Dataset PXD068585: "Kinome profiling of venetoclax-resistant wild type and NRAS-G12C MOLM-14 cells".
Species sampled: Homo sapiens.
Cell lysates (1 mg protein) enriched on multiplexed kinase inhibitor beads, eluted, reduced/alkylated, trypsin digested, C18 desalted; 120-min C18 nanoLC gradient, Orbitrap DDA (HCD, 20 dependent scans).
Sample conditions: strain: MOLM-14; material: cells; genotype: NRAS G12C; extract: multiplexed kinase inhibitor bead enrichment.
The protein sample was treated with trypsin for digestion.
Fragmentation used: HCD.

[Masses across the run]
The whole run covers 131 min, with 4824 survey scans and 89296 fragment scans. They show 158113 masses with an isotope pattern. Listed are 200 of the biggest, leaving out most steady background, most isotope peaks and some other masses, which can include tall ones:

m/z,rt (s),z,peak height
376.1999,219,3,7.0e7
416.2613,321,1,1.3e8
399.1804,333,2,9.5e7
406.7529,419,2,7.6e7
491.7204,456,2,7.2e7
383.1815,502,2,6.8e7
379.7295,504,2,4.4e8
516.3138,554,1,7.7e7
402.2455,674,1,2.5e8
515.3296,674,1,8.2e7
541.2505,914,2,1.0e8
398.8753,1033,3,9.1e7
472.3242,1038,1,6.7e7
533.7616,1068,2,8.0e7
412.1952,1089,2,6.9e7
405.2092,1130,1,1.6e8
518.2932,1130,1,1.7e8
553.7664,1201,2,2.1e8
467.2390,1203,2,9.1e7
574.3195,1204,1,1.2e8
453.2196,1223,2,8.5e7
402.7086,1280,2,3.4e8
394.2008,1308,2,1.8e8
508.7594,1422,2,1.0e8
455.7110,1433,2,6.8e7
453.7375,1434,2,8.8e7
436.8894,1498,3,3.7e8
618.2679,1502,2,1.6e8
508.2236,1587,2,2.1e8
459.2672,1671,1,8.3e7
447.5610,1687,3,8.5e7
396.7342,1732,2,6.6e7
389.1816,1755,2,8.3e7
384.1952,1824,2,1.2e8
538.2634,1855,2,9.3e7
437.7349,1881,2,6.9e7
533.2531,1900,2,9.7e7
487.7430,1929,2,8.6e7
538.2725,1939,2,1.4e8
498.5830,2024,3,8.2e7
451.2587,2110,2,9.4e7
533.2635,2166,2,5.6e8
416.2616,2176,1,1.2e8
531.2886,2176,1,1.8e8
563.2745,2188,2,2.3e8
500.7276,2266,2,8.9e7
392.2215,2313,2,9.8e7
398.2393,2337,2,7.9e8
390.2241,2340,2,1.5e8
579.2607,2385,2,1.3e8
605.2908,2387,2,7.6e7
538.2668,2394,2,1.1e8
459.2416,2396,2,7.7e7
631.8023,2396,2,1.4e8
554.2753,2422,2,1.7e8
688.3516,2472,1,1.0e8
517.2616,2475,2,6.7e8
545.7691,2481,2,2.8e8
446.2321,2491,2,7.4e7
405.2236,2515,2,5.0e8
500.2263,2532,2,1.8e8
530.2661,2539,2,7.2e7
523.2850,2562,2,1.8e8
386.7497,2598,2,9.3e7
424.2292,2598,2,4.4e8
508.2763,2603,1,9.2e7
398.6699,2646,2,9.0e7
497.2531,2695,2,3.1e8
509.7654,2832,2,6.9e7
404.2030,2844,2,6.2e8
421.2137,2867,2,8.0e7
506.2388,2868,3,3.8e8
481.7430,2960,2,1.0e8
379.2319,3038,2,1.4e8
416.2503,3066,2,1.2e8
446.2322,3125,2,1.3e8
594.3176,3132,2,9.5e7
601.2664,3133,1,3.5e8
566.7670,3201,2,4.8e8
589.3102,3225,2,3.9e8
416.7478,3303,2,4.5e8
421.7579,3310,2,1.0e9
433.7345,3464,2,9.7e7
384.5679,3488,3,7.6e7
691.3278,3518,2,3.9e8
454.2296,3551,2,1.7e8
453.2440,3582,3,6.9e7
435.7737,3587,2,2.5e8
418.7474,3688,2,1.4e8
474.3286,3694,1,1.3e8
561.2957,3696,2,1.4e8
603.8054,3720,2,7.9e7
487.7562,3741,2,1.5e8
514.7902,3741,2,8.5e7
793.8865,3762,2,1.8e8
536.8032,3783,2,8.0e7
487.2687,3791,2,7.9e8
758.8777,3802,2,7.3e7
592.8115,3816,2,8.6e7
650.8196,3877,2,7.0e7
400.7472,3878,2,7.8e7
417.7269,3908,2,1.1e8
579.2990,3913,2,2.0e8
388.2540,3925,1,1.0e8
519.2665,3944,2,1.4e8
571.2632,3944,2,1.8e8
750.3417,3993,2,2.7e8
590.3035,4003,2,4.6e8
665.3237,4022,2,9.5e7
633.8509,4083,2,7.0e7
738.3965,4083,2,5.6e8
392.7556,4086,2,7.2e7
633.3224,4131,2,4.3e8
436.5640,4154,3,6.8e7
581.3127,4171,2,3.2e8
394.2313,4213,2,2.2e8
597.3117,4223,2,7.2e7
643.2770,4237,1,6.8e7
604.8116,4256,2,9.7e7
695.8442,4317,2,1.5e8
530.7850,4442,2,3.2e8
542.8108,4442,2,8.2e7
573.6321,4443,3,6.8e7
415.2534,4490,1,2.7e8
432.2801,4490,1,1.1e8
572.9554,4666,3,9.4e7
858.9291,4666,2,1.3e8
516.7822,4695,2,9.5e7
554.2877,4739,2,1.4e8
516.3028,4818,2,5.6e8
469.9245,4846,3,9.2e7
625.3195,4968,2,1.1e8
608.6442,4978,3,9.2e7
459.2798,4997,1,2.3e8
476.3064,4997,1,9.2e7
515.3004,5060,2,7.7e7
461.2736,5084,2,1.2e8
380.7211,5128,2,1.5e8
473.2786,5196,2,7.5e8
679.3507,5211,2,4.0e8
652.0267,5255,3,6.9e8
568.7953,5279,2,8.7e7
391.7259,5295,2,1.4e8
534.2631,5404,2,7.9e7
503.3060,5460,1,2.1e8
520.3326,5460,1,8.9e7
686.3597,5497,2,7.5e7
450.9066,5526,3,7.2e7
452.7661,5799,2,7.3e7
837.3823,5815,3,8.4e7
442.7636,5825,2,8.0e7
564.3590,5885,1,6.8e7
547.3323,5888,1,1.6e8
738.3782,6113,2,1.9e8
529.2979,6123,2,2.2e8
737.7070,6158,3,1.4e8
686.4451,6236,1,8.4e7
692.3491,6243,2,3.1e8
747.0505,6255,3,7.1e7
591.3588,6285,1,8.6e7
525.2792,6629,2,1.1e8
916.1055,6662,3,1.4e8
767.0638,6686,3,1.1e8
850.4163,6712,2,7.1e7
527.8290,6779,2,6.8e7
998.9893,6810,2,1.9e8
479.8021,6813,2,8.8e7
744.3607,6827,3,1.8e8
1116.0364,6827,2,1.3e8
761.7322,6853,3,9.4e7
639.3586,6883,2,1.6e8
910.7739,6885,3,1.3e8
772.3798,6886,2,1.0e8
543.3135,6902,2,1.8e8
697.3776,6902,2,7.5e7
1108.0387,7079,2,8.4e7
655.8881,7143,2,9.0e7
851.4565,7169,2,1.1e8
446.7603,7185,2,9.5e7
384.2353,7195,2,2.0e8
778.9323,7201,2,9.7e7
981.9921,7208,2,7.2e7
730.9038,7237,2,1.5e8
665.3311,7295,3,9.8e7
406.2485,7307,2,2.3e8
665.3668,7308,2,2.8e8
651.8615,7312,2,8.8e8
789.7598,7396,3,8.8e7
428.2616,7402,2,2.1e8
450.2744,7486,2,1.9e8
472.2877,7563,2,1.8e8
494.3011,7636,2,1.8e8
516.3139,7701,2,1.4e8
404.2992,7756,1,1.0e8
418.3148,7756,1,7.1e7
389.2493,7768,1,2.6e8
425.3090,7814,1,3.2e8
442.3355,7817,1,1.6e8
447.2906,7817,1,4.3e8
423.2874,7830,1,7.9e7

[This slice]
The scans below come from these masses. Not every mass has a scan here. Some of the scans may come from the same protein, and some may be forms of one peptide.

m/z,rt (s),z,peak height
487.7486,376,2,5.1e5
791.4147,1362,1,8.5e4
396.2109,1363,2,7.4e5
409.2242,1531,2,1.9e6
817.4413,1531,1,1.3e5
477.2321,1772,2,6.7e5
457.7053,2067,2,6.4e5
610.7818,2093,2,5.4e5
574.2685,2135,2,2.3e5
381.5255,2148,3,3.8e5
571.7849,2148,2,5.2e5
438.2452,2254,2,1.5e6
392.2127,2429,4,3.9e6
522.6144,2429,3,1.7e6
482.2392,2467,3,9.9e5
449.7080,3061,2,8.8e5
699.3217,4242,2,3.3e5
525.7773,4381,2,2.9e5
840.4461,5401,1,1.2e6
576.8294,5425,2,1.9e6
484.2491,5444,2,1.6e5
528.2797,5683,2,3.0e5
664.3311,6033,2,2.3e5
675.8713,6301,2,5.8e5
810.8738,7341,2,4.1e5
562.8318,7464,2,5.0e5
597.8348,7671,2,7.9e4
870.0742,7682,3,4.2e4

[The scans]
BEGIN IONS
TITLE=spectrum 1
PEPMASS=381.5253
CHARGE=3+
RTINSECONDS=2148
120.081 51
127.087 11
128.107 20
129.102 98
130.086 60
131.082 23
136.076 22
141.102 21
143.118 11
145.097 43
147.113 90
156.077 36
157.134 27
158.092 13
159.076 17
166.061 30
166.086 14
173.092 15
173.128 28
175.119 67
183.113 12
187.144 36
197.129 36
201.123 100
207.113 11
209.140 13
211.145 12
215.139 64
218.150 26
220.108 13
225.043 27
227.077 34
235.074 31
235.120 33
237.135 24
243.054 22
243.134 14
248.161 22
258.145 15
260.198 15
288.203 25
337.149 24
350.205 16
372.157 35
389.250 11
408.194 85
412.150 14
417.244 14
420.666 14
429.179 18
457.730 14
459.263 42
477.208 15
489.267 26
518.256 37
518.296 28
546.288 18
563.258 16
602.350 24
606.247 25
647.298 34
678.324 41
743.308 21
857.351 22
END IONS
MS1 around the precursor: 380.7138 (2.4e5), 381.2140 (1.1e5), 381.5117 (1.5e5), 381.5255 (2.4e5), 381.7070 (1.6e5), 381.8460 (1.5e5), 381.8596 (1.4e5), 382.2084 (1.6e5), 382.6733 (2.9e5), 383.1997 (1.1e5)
Likeliest peptide: DLVHGNVC[Carbamidomethyl]TK
Confidence: very strong, 99%
Source protein: Tyrosine-protein kinase JAK1 (JAK1, P23458)
Ions assigned: 129.10 (y1-H2O+); 130.09 (y1-NH3+); 147.11 (y1+); 201.12 (a2+); 248.16 (y2+); 408.19 (y3+); 457.73 (y8++); 678.32 (y6+)

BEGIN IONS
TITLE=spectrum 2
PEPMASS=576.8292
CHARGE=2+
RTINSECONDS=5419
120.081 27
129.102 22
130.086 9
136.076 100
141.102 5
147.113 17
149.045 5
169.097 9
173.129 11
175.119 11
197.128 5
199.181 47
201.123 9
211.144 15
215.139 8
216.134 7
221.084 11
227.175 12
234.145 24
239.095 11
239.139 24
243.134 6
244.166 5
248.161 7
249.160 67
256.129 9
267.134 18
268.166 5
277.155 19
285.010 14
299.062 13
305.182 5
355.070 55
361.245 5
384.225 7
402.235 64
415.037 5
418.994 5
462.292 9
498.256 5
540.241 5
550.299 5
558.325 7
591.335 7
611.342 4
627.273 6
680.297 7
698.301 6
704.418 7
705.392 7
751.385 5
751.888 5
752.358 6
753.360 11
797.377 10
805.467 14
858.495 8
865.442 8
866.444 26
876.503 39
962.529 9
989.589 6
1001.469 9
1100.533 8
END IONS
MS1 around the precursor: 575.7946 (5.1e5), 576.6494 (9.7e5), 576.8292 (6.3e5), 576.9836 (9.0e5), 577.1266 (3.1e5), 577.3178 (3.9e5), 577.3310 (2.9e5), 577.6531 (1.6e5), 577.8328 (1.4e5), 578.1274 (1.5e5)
Likeliest peptide: YLATLETLTK
Confidence: very strong, 99%
Source protein: Tyrosine-protein kinase JAK1 (JAK1, P23458)
Ions assigned: 129.10 (y1-H2O+); 130.09 (y1-NH3+); 136.08 (imm. Y); 147.11 (y1+); 248.16 (y2+); 249.16 (a2+); 277.16 (b2+); 361.25 (y3+); 462.29 (y4+); 591.34 (y5+); 704.42 (y6+); 805.47 (y7+); 858.50 (y8-H2O+); 876.50 (y8+); 989.59 (y9+)
Probable second peptide in the scan: ILSDVTHSAVFGVPASK/3 at m/z 576.65, with 227.18 (b2+); 234.15 (y2+); 305.18 (y3+); 402.24 (y4+); 558.33 (y6+); 705.39 (y7+); 962.53 (y10+)

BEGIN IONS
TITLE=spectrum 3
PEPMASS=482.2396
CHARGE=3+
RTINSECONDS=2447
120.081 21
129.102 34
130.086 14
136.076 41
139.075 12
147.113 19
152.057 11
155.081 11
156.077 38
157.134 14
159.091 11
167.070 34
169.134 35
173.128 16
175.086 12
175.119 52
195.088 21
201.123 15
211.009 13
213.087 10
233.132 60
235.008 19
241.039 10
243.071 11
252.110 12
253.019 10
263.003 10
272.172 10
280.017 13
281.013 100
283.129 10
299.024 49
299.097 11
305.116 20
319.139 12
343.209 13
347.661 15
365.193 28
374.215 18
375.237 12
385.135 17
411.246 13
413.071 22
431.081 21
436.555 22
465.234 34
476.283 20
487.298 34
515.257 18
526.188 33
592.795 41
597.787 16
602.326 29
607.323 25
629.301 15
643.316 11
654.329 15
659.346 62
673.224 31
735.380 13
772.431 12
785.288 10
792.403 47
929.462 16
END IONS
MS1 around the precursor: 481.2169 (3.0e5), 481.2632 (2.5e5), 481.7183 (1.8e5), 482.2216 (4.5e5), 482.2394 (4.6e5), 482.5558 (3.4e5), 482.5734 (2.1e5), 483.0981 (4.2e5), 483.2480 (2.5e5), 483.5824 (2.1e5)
Likeliest peptide: M[Oxidation]IGPTHGQMTVTR
Confidence: very strong, 99%
Source protein: Tyrosine-protein kinase JAK1 (JAK1, P23458)
Ions assigned: 175.12 (y1+); 233.13 (a2+); 375.24 (y3+); 465.23 (y8++); 476.28 (y4+); 592.80 (y11++); 607.32 (y5+); 735.38 (y6+); 792.40 (y7+); 929.46 (y8+)
Probable second peptide in the scan: GHDSEM[Oxidation]IGDLQAR/3 at m/z 482.22, with 195.09 (b2+); 374.22 (y3+); 487.30 (y4+); 526.19 (b5+); 602.33 (y5+); 659.35 (y6+); 673.22 (b6+); 772.43 (y7+)

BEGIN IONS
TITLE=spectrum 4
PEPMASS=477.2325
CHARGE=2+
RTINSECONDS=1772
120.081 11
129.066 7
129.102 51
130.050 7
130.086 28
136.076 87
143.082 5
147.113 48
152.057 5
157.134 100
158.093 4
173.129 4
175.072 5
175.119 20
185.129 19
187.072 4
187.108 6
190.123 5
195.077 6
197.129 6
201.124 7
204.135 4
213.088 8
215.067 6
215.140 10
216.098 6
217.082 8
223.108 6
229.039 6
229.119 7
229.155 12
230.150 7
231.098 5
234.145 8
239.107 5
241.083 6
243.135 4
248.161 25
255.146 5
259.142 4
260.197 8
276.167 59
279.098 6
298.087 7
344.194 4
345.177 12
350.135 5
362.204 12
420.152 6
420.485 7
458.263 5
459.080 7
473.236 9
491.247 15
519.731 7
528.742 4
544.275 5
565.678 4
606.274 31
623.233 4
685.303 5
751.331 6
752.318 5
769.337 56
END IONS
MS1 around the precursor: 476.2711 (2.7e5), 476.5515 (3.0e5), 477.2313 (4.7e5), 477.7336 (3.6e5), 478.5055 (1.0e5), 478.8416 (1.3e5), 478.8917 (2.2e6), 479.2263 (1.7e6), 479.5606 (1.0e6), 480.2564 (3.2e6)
Likeliest peptide: ALYDENTK
Confidence: very strong, 99%
Source protein: Tyrosine-protein kinase JAK1 (JAK1, P23458)
Ions assigned: 129.10 (y1-H2O+); 130.09 (y1-NH3+); 136.08 (imm. Y); 147.11 (y1+); 157.13 (a2+); 185.13 (b2+); 216.10 (int(NT)); 230.15 (y2-H2O+); 248.16 (y2+); 279.10 (int(YD)); 344.19 (y3-H2O+); 345.18 (y3-NH3+); 362.20 (y3+); 473.24 (y4-H2O+); 491.25 (y4+); 606.27 (y5+); 751.33 (y6-H2O+); 752.32 (y6-NH3+); 769.34 (y6+)

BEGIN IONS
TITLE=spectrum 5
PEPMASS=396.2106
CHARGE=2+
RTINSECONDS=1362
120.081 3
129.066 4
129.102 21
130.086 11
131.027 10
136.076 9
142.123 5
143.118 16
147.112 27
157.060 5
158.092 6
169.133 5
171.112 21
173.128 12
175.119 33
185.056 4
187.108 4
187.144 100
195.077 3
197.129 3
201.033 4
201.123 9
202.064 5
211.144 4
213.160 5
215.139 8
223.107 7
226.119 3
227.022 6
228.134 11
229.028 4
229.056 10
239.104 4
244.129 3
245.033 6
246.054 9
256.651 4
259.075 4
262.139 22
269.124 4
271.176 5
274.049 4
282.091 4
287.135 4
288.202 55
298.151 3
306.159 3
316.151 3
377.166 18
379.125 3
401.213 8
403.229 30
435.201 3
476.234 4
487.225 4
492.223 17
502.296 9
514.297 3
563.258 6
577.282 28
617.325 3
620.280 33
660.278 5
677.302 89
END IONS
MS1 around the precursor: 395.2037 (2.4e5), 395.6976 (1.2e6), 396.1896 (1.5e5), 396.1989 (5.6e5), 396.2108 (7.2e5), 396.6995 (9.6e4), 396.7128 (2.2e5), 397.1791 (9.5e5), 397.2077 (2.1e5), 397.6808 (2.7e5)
Likeliest peptide: TITVDDK
Confidence: very strong, 98%
Source protein: Tyrosine-protein kinase JAK1 (JAK1, P23458)
Ions assigned: 129.10 (y1-H2O+); 130.09 (y1-NH3+); 147.11 (y1+); 187.14 (a2+); 197.13 (b2-H2O+); 215.14 (b2+); 244.13 (y2-H2O+); 262.14 (y2+); 316.15 (int(TVD)); 377.17 (y3+); 476.23 (y4+); 577.28 (y5+)
Probable second peptide in the scan: LGGAGMER/2 at m/z 395.70, with 171.11 (b2+); 175.12 (y1+); 228.13 (b3+); 435.20 (y3+); 492.22 (y4+); 563.26 (y5+); 620.28 (y6+); 677.30 (y7+)

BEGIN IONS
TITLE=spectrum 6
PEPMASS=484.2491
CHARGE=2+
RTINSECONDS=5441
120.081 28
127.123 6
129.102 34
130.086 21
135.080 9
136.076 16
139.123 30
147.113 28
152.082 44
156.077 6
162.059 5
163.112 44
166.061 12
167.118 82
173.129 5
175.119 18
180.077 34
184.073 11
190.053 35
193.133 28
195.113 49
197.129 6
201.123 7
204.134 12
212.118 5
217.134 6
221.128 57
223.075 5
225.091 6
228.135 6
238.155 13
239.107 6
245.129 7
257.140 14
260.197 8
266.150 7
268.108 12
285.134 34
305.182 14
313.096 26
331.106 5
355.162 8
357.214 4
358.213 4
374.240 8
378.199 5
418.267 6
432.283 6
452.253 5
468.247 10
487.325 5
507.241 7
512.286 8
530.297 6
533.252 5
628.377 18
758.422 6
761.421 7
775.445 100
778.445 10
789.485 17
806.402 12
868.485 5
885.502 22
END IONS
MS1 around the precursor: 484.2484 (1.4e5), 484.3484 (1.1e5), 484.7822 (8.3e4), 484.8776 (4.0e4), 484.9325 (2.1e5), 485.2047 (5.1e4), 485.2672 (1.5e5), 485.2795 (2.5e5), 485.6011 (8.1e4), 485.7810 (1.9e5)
Likeliest peptide: [Acetyl]-M[Oxidation]QYLNIK
Confidence: strong, 90%
Source protein: Tyrosine-protein kinase JAK1 (JAK1, P23458)
Ions assigned: 129.10 (y1-H2O+); 130.09 (y1-NH3+); 136.08 (imm. Y); 147.11 (y1+); 162.06 (a1+); 190.05 (b1+); 260.20 (y2+); 357.21 (y3-NH3+); 374.24 (y3+); 452.25 (precursor-CH4SO++); 487.33 (y4+); 761.42 (y6-NH3+); 778.45 (y6+)

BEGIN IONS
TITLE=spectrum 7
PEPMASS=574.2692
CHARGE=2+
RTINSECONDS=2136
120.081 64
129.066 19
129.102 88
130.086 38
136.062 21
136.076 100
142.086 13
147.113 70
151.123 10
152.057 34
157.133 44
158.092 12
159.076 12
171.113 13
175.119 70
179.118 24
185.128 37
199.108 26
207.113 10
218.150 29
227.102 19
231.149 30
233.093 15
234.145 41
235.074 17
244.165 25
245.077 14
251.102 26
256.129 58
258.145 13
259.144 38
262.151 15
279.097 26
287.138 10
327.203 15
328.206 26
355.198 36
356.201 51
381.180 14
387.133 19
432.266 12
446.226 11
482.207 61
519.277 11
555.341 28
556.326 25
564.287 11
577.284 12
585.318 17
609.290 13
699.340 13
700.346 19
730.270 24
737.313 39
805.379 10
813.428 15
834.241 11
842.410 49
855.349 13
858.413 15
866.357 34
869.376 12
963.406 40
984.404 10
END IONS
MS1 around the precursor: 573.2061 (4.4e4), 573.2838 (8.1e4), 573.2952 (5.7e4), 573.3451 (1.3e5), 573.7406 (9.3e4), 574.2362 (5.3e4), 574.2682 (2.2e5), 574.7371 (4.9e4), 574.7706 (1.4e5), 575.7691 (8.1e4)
Likeliest peptide: IAPEC[Carbamidomethyl]VEDSK
Confidence: very strong, 99%
Source protein: Tyrosine-protein kinase JAK1 (JAK1, P23458)
Ions assigned: 129.10 (y1-H2O+); 130.09 (y1-NH3+); 147.11 (y1+); 157.13 (a2+); 185.13 (b2+); 234.15 (y2+); 387.13 (int(PEC[Carbamidomethyl])); 482.21 (y8++); 577.28 (y5+); 730.27 (int(PEC[Carbamidomethyl]VED)); 737.31 (y6+); 866.36 (y7+); 963.41 (y8+)

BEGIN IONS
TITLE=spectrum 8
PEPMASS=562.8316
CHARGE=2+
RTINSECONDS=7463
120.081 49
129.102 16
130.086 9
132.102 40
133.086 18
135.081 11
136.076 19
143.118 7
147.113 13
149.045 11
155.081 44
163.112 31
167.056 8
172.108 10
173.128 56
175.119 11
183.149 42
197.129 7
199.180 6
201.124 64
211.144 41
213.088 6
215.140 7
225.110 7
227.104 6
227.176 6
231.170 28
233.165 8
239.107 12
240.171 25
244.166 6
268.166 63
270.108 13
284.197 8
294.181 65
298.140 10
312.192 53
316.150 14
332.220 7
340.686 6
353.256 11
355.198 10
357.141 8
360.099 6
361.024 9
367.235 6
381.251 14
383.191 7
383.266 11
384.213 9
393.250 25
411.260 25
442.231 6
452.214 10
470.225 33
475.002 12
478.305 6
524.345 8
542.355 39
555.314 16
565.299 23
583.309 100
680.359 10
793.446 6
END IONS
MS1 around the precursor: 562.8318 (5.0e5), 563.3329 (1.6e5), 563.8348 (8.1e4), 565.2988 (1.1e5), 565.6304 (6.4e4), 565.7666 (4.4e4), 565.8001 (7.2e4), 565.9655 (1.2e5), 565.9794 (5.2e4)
Likeliest peptide: LSDPGIPITVL
Confidence: very strong, 99%
Source protein: Tyrosine-protein kinase JAK1 (JAK1, P23458)
Ions assigned: 132.10 (y1+); 173.13 (a2+); 201.12 (b2+); 231.17 (y2+); 268.17 (int(PGI)); 270.11 (int(DPG)); 294.18 (int(PIT-H2O)); 298.14 (b3-H2O+); 312.19 (int(PIT)); 316.15 (b3+); 332.22 (y3+); 357.14 (int(SDPG)); 381.25 (int(GIPI)); 383.19 (int(DPGI)); 411.26 (int(PITV)); 442.23 (a5+); 452.21 (b5-H2O+); 470.23 (b5+); 478.31 (int(PGIPI)); 524.35 (y5-H2O+); 542.36 (y5+); 555.31 (a6+); 565.30 (b6-H2O+); 583.31 (b6+); 680.36 (b7+); 793.45 (b8+)

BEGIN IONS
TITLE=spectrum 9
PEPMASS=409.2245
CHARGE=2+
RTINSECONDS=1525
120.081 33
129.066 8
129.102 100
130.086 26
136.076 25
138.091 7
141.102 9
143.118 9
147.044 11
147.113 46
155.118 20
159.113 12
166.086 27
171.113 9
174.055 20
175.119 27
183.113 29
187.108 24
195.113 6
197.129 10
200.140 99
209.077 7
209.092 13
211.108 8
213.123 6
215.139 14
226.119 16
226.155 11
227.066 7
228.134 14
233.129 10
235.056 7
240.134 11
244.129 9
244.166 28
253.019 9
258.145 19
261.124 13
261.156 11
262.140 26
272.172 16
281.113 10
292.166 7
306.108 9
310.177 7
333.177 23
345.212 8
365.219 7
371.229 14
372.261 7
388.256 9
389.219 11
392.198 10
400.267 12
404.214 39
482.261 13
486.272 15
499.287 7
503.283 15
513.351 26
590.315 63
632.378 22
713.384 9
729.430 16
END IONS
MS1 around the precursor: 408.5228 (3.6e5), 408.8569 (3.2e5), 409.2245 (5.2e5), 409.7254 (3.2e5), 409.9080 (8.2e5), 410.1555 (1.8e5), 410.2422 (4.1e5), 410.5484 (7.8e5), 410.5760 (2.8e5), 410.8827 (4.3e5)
Likeliest peptide: NLSVAADK
Confidence: very strong, 99%
Source protein: Tyrosine-protein kinase JAK1 (JAK1, P23458)
Ions assigned: 129.10 (y1-H2O+); 130.09 (y1-NH3+); 147.11 (y1+); 200.14 (a2+); 211.11 (b2-NH3+); 228.13 (b2+); 244.13 (y2-H2O+); 262.14 (y2+); 333.18 (y3+); 404.21 (y4+); 503.28 (y5+); 590.32 (y6+)
Probable second peptide in the scan: KEIQPPYKPK/3 at m/z 409.91, with 244.17 (y2+); 258.15 (b2+); 371.23 (b3+); 372.26 (y3+); 499.29 (b4+); 632.38 (y5+); 729.43 (y6+)

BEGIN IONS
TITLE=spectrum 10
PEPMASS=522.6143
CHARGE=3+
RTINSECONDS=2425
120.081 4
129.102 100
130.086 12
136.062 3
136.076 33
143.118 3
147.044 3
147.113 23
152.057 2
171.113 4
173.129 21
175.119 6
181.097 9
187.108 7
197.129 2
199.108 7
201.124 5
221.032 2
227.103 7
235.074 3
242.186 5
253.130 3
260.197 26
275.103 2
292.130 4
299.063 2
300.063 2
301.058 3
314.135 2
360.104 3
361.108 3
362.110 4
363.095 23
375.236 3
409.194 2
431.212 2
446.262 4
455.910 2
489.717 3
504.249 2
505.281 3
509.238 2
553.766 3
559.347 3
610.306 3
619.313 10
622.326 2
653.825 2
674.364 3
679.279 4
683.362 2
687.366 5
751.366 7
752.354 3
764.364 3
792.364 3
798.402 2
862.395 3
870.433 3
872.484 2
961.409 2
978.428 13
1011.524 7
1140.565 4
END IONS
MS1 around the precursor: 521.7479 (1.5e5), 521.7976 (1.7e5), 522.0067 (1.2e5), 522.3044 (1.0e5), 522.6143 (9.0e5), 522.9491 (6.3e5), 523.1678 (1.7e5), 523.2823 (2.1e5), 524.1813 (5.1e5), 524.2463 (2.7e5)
Likeliest peptide: SLKPESGGNHIADLK
Confidence: very strong, 99%
Source protein: Tyrosine-protein kinase JAK1 (JAK1, P23458)
Ions assigned: 129.10 (y1-H2O+); 130.09 (y1-NH3+); 147.11 (y1+); 173.13 (a2+); 201.12 (b2+); 242.19 (y2-H2O+); 260.20 (y2+); 314.14 (int(PES)); 446.26 (y4+); 455.91 (y13+++); 504.25 (b10++); 559.35 (y5+); 610.31 (y12-H2O++); 619.31 (y12++); 653.83 (b13++); 683.36 (y13++); 870.43 (b9+); 1011.52 (y10+); 1140.57 (y11+)

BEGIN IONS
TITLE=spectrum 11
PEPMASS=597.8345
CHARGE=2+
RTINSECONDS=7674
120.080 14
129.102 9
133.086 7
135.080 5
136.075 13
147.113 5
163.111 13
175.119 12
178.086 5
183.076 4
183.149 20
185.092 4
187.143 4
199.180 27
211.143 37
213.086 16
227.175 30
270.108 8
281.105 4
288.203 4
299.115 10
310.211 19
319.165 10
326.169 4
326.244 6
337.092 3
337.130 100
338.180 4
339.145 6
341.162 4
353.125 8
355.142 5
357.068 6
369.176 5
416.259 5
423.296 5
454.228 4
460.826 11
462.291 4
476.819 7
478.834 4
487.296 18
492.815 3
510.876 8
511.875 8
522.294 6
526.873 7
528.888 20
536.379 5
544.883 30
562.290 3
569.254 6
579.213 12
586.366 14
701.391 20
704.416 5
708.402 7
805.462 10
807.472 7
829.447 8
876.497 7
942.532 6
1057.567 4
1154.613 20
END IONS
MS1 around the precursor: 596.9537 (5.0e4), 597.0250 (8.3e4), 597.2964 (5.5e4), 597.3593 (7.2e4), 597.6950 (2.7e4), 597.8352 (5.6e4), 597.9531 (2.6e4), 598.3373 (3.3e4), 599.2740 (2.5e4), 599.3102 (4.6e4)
Likeliest peptide: [Acetyl]-YLATLETLTK
Confidence: weak, 40%
Source protein: Tyrosine-protein kinase JAK1 (JAK1, P23458), if the peptide is right
Ions assigned: 129.10 (y1-H2O+); 136.08 (imm. Y); 147.11 (y1+); 178.09 (a1+); 319.17 (b2+); 462.29 (y4+); 704.42 (y6+); 805.46 (y7+); 876.50 (y8+)

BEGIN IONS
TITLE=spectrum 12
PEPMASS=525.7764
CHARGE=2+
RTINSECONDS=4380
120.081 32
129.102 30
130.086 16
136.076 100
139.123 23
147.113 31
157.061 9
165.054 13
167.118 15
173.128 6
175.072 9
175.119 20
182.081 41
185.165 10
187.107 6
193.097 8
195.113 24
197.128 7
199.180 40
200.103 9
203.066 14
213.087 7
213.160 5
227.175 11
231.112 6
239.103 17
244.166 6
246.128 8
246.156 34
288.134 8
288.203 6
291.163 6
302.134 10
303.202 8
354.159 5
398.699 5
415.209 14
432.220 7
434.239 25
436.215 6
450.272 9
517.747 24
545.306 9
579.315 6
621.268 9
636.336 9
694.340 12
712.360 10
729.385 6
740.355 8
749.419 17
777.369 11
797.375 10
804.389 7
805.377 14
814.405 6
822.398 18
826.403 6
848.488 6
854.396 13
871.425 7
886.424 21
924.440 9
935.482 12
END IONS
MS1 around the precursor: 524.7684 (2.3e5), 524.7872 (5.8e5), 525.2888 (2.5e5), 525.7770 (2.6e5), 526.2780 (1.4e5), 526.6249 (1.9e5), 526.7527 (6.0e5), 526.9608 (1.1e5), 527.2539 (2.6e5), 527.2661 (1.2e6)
Likeliest peptide: SDVLTTPW[Trp->Kynurenin]K
Confidence: strong, 90%
Source protein: Tyrosine-protein kinase JAK1 (JAK1, P23458)
Ions assigned: 129.10 (y1-H2O+); 130.09 (y1-NH3+); 147.11 (y1+); 175.07 (a2+); 203.07 (b2+); 302.13 (b3+); 434.24 (y3+); 636.34 (y5+); 749.42 (y6+); 848.49 (y7+); 886.42 (b8-H2O+)

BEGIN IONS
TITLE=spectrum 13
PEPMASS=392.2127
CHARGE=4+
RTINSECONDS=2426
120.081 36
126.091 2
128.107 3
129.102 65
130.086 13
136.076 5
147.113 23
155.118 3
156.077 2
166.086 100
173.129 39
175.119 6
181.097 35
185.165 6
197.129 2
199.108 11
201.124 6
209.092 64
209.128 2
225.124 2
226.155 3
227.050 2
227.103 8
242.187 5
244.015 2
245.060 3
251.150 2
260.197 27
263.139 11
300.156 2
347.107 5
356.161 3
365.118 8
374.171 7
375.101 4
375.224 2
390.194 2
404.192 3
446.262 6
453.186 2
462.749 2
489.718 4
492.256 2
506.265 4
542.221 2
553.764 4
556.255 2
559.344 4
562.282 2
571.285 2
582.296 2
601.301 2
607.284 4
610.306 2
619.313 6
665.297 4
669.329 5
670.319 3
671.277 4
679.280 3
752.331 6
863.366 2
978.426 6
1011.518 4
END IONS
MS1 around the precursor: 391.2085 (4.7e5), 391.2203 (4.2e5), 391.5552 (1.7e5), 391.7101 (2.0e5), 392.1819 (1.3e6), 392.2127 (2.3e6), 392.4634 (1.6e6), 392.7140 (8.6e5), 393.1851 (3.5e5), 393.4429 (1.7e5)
The same neutral mass as scan 10, at another charge and at about the same time. The peaks in common include scan 10's b2+, y1+, y2+, y4+, y5+, y10+ and y12++.
Likeliest peptide: SLKPESGGNHIADLK
Confidence: very strong, 99%
Source protein: Tyrosine-protein kinase JAK1 (JAK1, P23458)
Ions assigned: 129.10 (y1-H2O+); 130.09 (y1-NH3+); 147.11 (y1+); 173.13 (a2+); 201.12 (b2+); 242.19 (y2-H2O+); 260.20 (y2+); 300.16 (int(IAD)); 375.22 (y3+); 446.26 (y4+); 462.75 (y9++); 506.27 (y10++); 542.22 (int(PESGGN)); 559.34 (y5+); 610.31 (y12-H2O++); 619.31 (y12++); 1011.52 (y10+)

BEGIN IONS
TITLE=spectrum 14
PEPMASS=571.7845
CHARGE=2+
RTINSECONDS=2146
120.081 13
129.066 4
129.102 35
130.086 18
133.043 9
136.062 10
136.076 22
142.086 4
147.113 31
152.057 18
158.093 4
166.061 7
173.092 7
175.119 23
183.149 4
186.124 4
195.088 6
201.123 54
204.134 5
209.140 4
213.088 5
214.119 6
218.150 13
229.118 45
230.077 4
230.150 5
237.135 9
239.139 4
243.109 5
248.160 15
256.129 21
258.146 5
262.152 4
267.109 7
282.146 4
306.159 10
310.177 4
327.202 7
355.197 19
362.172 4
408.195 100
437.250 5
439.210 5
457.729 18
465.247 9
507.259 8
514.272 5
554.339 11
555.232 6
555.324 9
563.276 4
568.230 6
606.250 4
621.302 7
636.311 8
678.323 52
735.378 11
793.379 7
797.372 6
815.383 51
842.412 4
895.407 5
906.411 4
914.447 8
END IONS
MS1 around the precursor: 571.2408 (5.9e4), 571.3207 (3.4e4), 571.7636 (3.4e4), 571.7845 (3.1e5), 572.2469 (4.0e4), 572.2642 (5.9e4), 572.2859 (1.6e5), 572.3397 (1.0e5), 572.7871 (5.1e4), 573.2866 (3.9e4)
The same neutral mass as scan 1, at another charge and at about the same time. The peaks in common include scan 1's y1+, y2+, y3+, y6+ and y8++.
Likeliest peptide: DLVHGNVC[Carbamidomethyl]TK
Confidence: very strong, 99%
Source protein: Tyrosine-protein kinase JAK1 (JAK1, P23458)
Ions assigned: 129.10 (y1-H2O+); 130.09 (y1-NH3+); 133.04 (imm. C(cam)); 147.11 (y1+); 186.12 (int(NV-CO)); 195.09 (int(HG)); 201.12 (a2+); 209.14 (int(VH-CO)); 214.12 (int(NV)); 229.12 (b2+); 230.15 (y2-H2O+); 237.14 (int(VH)); 248.16 (y2+); 310.18 (b3-H2O+); 408.20 (y3+); 437.25 (a4+); 457.73 (y8++); 465.25 (b4+); 507.26 (y4+); 514.27 (y9++); 563.28 (precursor-NH3++); 621.30 (y5+); 636.31 (b6+); 678.32 (y6+); 735.38 (b7+); 797.37 (y7-H2O+); 815.38 (y7+); 895.41 (b8+); 914.45 (y8+)

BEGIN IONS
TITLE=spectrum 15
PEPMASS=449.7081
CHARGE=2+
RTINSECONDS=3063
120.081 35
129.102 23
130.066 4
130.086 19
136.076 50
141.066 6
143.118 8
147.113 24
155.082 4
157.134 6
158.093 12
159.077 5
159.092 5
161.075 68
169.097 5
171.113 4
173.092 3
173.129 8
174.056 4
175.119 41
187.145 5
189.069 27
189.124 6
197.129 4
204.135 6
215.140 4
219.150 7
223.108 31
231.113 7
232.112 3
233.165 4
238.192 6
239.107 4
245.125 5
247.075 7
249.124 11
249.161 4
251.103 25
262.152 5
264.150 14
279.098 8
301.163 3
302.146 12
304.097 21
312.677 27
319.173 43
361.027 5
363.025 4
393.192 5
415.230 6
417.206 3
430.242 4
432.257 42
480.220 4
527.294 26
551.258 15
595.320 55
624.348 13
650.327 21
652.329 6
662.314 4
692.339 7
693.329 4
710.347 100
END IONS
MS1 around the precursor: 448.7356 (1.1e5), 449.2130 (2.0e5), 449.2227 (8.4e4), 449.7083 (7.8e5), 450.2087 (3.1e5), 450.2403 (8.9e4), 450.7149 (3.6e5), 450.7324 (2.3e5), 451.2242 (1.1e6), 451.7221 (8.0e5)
Likeliest peptide: GMDYLGSR
Confidence: very strong, 99%
Source protein: Tyrosine-protein kinase JAK1 (JAK1, P23458)
Ions assigned: 136.08 (imm. Y); 143.12 (int(LG-CO)); 158.09 (y1-NH3+); 161.08 (a2+); 171.11 (int(LG)); 175.12 (y1+); 189.07 (b2+); 245.13 (y2-NH3+); 247.08 (int(MD)); 251.10 (int(DY-CO)); 262.15 (y2+); 279.10 (int(DY)); 301.16 (y3-H2O+); 302.15 (y3-NH3+); 304.10 (b3+); 319.17 (y3+); 415.23 (y4-NH3+); 432.26 (y4+); 595.32 (y5+); 692.34 (y6-H2O+); 710.35 (y6+)

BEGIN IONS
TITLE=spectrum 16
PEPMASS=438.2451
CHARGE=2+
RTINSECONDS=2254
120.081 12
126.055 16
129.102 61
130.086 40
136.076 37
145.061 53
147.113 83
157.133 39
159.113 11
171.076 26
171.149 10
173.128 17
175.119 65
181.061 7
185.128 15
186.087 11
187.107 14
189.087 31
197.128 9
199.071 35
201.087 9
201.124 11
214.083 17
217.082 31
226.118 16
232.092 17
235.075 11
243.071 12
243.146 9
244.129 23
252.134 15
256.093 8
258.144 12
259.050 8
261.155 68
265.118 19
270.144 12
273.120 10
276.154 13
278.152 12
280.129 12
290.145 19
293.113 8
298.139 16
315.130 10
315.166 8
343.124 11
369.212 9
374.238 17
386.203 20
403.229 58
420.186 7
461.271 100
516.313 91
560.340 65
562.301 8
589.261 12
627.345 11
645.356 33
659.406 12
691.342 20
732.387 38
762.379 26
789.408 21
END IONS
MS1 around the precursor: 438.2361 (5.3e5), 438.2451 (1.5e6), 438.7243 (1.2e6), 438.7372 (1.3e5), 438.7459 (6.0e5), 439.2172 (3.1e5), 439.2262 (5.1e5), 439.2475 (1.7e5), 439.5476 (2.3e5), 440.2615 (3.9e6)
Likeliest peptide: ESVVSINK
Confidence: very strong, 99%
Source protein: Tyrosine-protein kinase JAK1 (JAK1, P23458)
Ions assigned: 129.10 (y1-H2O+); 130.09 (y1-NH3+); 147.11 (y1+); 189.09 (a2+); 199.07 (b2-H2O+); 217.08 (b2+); 243.15 (y2-H2O+); 244.13 (y2-NH3+); 261.16 (y2+); 298.14 (b3-H2O+); 315.17 (int(SIN)); 374.24 (y3+); 461.27 (y4+); 560.34 (y5+); 659.41 (y6+)

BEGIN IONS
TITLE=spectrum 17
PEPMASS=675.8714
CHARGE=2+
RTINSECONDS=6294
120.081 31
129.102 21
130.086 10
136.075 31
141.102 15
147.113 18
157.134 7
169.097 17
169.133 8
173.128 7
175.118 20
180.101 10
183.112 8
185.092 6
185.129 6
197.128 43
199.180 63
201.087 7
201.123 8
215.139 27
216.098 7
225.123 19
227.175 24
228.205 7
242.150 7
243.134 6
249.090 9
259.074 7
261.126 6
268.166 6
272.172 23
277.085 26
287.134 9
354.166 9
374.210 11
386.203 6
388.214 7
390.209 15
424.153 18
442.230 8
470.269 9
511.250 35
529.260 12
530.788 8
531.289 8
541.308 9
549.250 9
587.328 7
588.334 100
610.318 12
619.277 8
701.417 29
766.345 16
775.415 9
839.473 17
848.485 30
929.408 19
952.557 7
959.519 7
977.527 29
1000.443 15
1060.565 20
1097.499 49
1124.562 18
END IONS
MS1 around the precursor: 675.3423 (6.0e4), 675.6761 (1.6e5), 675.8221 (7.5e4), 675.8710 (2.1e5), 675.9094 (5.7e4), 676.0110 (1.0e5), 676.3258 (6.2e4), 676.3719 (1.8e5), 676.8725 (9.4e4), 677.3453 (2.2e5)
Likeliest peptide: LIM[Oxidation]EFLPSGSLK
Confidence: very strong, 99%
Source protein: Tyrosine-protein kinase JAK1 (JAK1, P23458)
Ions assigned: 120.08 (imm. F); 129.10 (y1-H2O+); 130.09 (y1-NH3+); 147.11 (y1+); 199.18 (a2+); 227.18 (b2+); 374.21 (b3+); 424.15 (int(M[Oxidation]EF)); 442.23 (int(PSGSL)); 588.33 (y6+); 610.32 (y11-H2O++); 701.42 (y7+); 848.49 (y8+); 959.52 (y9-H2O+); 977.53 (y9+); 1060.57 (y10-CH4SO+); 1124.56 (y10+)

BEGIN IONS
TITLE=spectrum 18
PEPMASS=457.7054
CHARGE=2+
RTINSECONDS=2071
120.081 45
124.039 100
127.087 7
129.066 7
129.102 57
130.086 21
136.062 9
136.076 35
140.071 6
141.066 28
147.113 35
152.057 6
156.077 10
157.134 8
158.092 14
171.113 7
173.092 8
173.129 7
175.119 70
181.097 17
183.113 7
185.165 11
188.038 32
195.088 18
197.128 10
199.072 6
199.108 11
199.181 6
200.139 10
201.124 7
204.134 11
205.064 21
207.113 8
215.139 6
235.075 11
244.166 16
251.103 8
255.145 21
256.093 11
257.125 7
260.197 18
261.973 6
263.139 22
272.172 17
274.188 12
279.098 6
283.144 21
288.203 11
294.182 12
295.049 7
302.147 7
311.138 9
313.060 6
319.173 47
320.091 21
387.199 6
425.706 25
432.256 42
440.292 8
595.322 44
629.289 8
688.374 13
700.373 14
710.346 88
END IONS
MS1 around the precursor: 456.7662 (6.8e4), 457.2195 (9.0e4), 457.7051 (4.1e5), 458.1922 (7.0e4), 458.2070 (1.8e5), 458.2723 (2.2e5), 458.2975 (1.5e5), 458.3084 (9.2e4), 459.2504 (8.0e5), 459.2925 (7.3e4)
Relative to scan 15, this peptide measures about 15.99 Da heavier. The peaks in common include that scan's y1+, y3+, y4+, y5+ and y6+. Moved by the same mass: that scan's b2+ to 205.06, b3+ to 320.09.
Likeliest peptide: GM[Oxidation]DYLGSR
Confidence: very strong, 99%
Source protein: Tyrosine-protein kinase JAK1 (JAK1, P23458)
Ions assigned: 136.08 (imm. Y); 141.07 (b2-CH4SO+); 158.09 (y1-NH3+); 175.12 (y1+); 205.06 (b2+); 256.09 (b3-CH4SO+); 302.15 (y3-NH3+); 319.17 (y3+); 320.09 (b3+); 425.71 (precursor-CH4SO++); 432.26 (y4+); 595.32 (y5+); 710.35 (y6+)

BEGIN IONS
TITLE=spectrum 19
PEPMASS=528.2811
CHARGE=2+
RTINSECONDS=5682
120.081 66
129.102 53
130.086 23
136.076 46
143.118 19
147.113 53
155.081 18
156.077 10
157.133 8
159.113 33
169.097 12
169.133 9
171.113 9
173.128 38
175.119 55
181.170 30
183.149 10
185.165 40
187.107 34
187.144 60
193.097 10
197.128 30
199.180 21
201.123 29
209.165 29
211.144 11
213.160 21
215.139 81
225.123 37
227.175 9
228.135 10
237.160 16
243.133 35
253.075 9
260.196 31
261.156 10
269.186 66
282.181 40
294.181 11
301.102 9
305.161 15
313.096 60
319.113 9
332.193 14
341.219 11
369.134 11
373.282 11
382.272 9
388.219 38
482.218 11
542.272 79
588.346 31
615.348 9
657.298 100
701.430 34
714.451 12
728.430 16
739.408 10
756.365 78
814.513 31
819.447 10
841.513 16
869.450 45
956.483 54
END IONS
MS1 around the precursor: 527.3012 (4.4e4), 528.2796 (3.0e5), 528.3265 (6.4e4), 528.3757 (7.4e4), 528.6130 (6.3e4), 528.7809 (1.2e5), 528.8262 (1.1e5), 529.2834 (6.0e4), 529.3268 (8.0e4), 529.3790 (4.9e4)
Likeliest peptide: VSLVDGYFR
Confidence: very strong, 99%
Source protein: Tyrosine-protein kinase JAK1 (JAK1, P23458) (or a close relative)
Ions assigned: 120.08 (imm. F); 136.08 (imm. Y); 159.11 (a2+); 169.10 (b2-H2O+); 175.12 (y1+); 187.11 (b2+); 282.18 (b3-H2O+); 305.16 (y2-NH3+); 542.27 (y4+); 657.30 (y5+); 756.37 (y6+); 869.45 (y7+); 956.48 (y8+)

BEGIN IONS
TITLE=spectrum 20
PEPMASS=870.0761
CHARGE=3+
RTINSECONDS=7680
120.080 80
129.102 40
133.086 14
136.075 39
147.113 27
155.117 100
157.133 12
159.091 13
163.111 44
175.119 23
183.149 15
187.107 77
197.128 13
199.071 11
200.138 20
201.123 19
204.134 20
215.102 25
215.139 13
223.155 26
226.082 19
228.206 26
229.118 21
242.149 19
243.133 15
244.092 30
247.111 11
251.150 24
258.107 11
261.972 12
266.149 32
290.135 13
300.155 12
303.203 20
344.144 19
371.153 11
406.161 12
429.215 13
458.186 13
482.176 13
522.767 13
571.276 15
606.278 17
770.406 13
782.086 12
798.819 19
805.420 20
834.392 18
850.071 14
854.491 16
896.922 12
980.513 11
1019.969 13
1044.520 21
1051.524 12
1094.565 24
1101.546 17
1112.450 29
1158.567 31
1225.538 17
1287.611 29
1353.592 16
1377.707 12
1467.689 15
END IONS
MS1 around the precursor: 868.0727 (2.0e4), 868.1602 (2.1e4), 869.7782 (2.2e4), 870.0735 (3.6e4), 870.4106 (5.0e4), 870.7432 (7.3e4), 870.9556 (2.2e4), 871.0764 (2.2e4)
Likeliest peptide: DVENIM[Oxidation]VEEFVEGGPLDLFM[Oxidation]HR
Confidence: very strong, 99%
Source protein: Tyrosine-protein kinase JAK1 (JAK1, P23458)
Ions assigned: 120.08 (imm. F); 175.12 (y1+); 187.11 (a2+); 215.10 (b2+); 226.08 (int(EGG-H2O)); 244.09 (int(EGG)); 344.14 (b3+); 406.16 (int(EEF)); 458.19 (b4+); 522.77 (y8++); 571.28 (b5+); 606.28 (y4+); 834.39 (y6+); 1044.52 (y8+); 1094.57 (y10-CH4SO+); 1101.55 (y9+); 1158.57 (y10+); 1287.61 (y11+)

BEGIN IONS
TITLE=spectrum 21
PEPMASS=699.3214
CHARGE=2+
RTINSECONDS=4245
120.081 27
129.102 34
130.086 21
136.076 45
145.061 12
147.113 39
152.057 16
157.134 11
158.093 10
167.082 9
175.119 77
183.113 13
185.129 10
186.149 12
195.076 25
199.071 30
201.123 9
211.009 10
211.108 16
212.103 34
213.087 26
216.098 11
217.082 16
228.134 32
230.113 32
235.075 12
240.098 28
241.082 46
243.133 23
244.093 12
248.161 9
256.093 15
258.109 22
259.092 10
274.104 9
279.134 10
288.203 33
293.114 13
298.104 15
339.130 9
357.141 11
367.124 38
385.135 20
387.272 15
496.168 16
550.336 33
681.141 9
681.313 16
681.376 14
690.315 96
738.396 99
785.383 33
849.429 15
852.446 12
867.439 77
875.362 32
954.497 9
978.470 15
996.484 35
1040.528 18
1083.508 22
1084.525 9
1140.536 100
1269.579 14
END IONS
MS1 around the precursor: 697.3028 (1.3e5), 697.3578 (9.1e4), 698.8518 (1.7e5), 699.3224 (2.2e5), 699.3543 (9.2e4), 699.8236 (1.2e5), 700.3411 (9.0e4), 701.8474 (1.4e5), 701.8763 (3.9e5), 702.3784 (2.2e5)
Likeliest peptide: QEGSEEGMYVLR
Confidence: very strong, 99%
Source protein: Tyrosine-protein kinase JAK1 (JAK1, P23458)
Ions assigned: 136.08 (imm. Y); 145.06 (int(GS)); 158.09 (y1-NH3+); 175.12 (y1+); 199.07 (int(SE-H2O)); 217.08 (int(SE)); 230.11 (a2+); 240.10 (b2-H2O+); 241.08 (b2-NH3+); 256.09 (int(EGS-H2O)); 258.11 (b2+); 259.09 (int(EE)); 274.10 (int(EGS)); 288.20 (y2+); 298.10 (b3-NH3+); 385.14 (b4-NH3+); 387.27 (y3+); 550.34 (y4+); 681.38 (y5+); 690.32 (precursor-H2O++); 738.40 (y6+); 849.43 (y7-H2O+); 867.44 (y7+); 978.47 (y8-H2O+); 996.48 (y8+); 1083.51 (y9+); 1140.54 (y10+); 1269.58 (y11+)

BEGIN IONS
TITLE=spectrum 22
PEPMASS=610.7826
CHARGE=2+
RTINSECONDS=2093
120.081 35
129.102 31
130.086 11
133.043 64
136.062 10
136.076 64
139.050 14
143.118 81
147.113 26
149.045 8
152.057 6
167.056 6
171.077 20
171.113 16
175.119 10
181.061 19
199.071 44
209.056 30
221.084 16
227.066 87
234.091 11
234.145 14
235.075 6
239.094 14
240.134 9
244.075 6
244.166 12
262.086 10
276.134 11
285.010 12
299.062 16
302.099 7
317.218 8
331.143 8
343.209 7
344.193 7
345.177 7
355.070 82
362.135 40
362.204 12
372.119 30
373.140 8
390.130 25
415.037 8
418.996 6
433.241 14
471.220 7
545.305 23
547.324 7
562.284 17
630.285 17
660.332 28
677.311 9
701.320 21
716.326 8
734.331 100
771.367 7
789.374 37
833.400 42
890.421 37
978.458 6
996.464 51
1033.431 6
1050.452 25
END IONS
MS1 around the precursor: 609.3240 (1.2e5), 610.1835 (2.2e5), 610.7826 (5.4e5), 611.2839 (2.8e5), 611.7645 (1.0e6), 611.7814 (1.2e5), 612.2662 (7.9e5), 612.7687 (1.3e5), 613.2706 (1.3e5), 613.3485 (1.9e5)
Likeliest peptide: GIC[Carbamidomethyl]TEDGGNGIK
Confidence: very strong, 99%
Source protein: Tyrosine-protein kinase JAK1 (JAK1, P23458)
Ions assigned: 129.10 (y1-H2O+); 130.09 (y1-NH3+); 133.04 (imm. C(cam)); 143.12 (a2+); 147.11 (y1+); 171.11 (b2+); 302.10 (int(EDG)); 317.22 (y3+); 331.14 (b3+); 545.31 (y6+); 660.33 (y7+); 771.37 (y8-H2O+); 789.37 (y8+); 890.42 (y9+); 1033.43 (y10-NH3+); 1050.45 (y10+)

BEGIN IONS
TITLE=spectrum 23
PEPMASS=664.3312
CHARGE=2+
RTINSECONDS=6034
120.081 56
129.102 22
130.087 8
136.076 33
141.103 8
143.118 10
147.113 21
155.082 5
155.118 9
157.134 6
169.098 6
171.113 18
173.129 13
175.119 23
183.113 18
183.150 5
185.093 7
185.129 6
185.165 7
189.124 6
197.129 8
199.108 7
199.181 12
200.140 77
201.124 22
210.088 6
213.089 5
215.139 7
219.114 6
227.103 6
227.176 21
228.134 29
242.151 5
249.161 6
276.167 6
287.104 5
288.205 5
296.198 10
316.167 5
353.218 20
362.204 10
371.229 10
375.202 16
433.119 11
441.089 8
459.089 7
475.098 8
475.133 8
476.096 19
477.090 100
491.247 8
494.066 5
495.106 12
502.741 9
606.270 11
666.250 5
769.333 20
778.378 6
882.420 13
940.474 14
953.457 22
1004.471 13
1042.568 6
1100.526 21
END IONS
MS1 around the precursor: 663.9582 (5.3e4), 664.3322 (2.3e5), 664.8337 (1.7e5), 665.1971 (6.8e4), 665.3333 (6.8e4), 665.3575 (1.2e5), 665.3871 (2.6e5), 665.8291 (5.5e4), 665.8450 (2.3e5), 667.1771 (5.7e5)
Against scan 4, the neutral mass is about 374.20 Da heavier. Shared peaks include scan 4's y1+, y3+, y4+, y5+ and y6+.
Likeliest peptide: NLFALYDENTK
Confidence: very strong, 99%
Source protein: Tyrosine-protein kinase JAK1 (JAK1, P23458)
Ions assigned: 120.08 (imm. F); 129.10 (y1-H2O+); 130.09 (y1-NH3+); 136.08 (imm. Y); 147.11 (y1+); 200.14 (a2+); 228.13 (b2+); 362.20 (y3+); 375.20 (b3+); 491.25 (y4+); 606.27 (y5+); 769.33 (y6+); 882.42 (y7+); 953.46 (y8+); 1100.53 (y9+)

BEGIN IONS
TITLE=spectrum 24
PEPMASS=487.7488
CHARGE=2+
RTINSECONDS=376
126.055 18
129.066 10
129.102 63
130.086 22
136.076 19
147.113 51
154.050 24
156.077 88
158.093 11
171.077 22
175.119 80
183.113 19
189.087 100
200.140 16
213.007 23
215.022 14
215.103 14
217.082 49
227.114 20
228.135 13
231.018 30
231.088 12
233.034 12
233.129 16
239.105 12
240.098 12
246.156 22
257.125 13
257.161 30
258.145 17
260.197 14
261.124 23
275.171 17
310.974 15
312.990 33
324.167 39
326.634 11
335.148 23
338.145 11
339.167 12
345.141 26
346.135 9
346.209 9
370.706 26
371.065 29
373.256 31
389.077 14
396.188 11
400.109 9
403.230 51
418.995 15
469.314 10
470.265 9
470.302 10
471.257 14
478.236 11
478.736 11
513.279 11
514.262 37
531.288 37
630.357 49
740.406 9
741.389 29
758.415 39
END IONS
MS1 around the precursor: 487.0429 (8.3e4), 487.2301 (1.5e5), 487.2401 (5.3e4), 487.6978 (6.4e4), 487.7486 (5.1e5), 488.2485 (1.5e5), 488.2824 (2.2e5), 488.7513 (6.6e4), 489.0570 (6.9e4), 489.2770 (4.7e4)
Likeliest peptide: SEQVQGAQK
Confidence: very strong, 99%
Source protein: Tyrosine-protein kinase JAK1 (JAK1, P23458)
Ions assigned: 129.10 (y1-H2O+); 130.09 (y1-NH3+); 147.11 (y1+); 189.09 (a2+); 217.08 (b2+); 257.13 (int(QGA)); 257.16 (y2-H2O+); 258.15 (y2-NH3+); 275.17 (y2+); 345.14 (b3+); 346.21 (y3+); 403.23 (y4+); 514.26 (y5-NH3+); 531.29 (y5+); 630.36 (y6+); 741.39 (y7-NH3+); 758.42 (y7+)

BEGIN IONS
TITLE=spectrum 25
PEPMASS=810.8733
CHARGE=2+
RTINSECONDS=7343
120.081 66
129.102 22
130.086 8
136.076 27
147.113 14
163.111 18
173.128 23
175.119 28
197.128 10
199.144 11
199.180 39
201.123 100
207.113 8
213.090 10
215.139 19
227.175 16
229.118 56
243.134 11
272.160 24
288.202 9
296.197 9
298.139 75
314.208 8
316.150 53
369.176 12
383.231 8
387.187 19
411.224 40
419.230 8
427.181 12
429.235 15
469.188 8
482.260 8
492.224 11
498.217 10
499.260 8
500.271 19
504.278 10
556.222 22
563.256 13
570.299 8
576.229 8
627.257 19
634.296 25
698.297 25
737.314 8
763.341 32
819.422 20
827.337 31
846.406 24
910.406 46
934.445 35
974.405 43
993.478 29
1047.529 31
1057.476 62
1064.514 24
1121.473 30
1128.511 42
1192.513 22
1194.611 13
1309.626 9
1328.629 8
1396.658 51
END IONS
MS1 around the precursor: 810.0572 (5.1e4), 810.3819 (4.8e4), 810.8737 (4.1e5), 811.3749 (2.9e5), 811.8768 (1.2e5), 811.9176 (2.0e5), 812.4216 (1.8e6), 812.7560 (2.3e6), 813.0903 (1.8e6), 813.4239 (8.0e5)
Likeliest peptide: DISLAFFEAASM[Oxidation]M[Oxidation]R
Confidence: very strong, 99%
Source protein: Tyrosine-protein kinase JAK1 (JAK1, P23458)
Ions assigned: 120.08 (imm. F); 175.12 (y1+); 201.12 (a2+); 229.12 (b2+); 272.16 (int(SLA)); 296.20 (int(ISL-H2O)); 298.14 (b3-H2O+); 314.21 (int(ISL)); 316.15 (b3+); 411.22 (b4-H2O+); 419.23 (int(SLAF)); 429.24 (b4+); 469.19 (y3+); 482.26 (b5-H2O+); 492.22 (y4-CH4SO+); 500.27 (b5+); 556.22 (y4+); 563.26 (y5-CH4SO+); 627.26 (y5+); 634.30 (y6-CH4SO+); 698.30 (y6+); 763.34 (y7-CH4SO+); 827.34 (y7+); 910.41 (y8-CH4SO+); 974.41 (y8+); 1057.48 (y9-CH4SO+); 1121.47 (y9+); 1128.51 (y10-CH4SO+); 1192.51 (y10+); 1328.63 (y12-CH4SO+)

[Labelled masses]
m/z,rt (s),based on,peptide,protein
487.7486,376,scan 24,SEQVQGAQK,JAK1
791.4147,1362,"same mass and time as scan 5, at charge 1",TITVDDK,JAK1
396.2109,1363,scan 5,TITVDDK,JAK1
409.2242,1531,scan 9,NLSVAADK,JAK1
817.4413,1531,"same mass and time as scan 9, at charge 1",NLSVAADK,JAK1
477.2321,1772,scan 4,ALYDENTK,JAK1
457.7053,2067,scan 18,GM[Oxidation]DYLGSR,JAK1
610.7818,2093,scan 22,GIC[Carbamidomethyl]TEDGGNGIK,JAK1
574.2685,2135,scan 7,IAPEC[Carbamidomethyl]VEDSK,JAK1
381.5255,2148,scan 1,DLVHGNVC[Carbamidomethyl]TK,JAK1
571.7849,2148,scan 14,DLVHGNVC[Carbamidomethyl]TK,JAK1
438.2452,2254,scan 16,ESVVSINK,JAK1
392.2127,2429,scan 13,SLKPESGGNHIADLK,JAK1
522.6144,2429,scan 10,SLKPESGGNHIADLK,JAK1
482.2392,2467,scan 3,M[Oxidation]IGPTHGQMTVTR,JAK1
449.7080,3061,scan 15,GMDYLGSR,JAK1
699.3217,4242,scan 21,QEGSEEGMYVLR,JAK1
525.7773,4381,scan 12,SDVLTTPW[Trp->Kynurenin]K,JAK1
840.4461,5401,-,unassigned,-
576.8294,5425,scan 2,YLATLETLTK,JAK1
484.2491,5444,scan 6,[Acetyl]-M[Oxidation]QYLNIK,JAK1
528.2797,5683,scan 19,VSLVDGYFR,JAK1 (or a close relative)
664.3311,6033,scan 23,NLFALYDENTK,JAK1
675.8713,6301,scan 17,LIM[Oxidation]EFLPSGSLK,JAK1
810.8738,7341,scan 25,DISLAFFEAASM[Oxidation]M[Oxidation]R,JAK1
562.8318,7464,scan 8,LSDPGIPITVL,JAK1
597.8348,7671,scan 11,[Acetyl]-YLATLETLTK (only a guess),"JAK1, if the peptide is right"
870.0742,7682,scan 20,DVENIM[Oxidation]VEEFVEGGPLDLFM[Oxidation]HR,JAK1

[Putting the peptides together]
- Scans 1, 2, 3, 4, 5, 6, 7, 8, 9, 10, 12, 13, 14, 15, 16, 17, 18, 19, 20, 21, 22, 23, 24 and 25: 21 peptides of Tyrosine-protein kinase JAK1 (JAK1, P23458). These scans cover residues 1-7, 76-86, 94-100, 270-279, 379-386, 406-414, 455-466, 485-493, 630-643, 660-681, 683-691, 709-718, 737-747, 759-776, 909-923, 942-965, 990-997 and 1091-1103 of its 1154 residues. 1 of the peptides could also come from a close relative. Scan 11 may belong here too.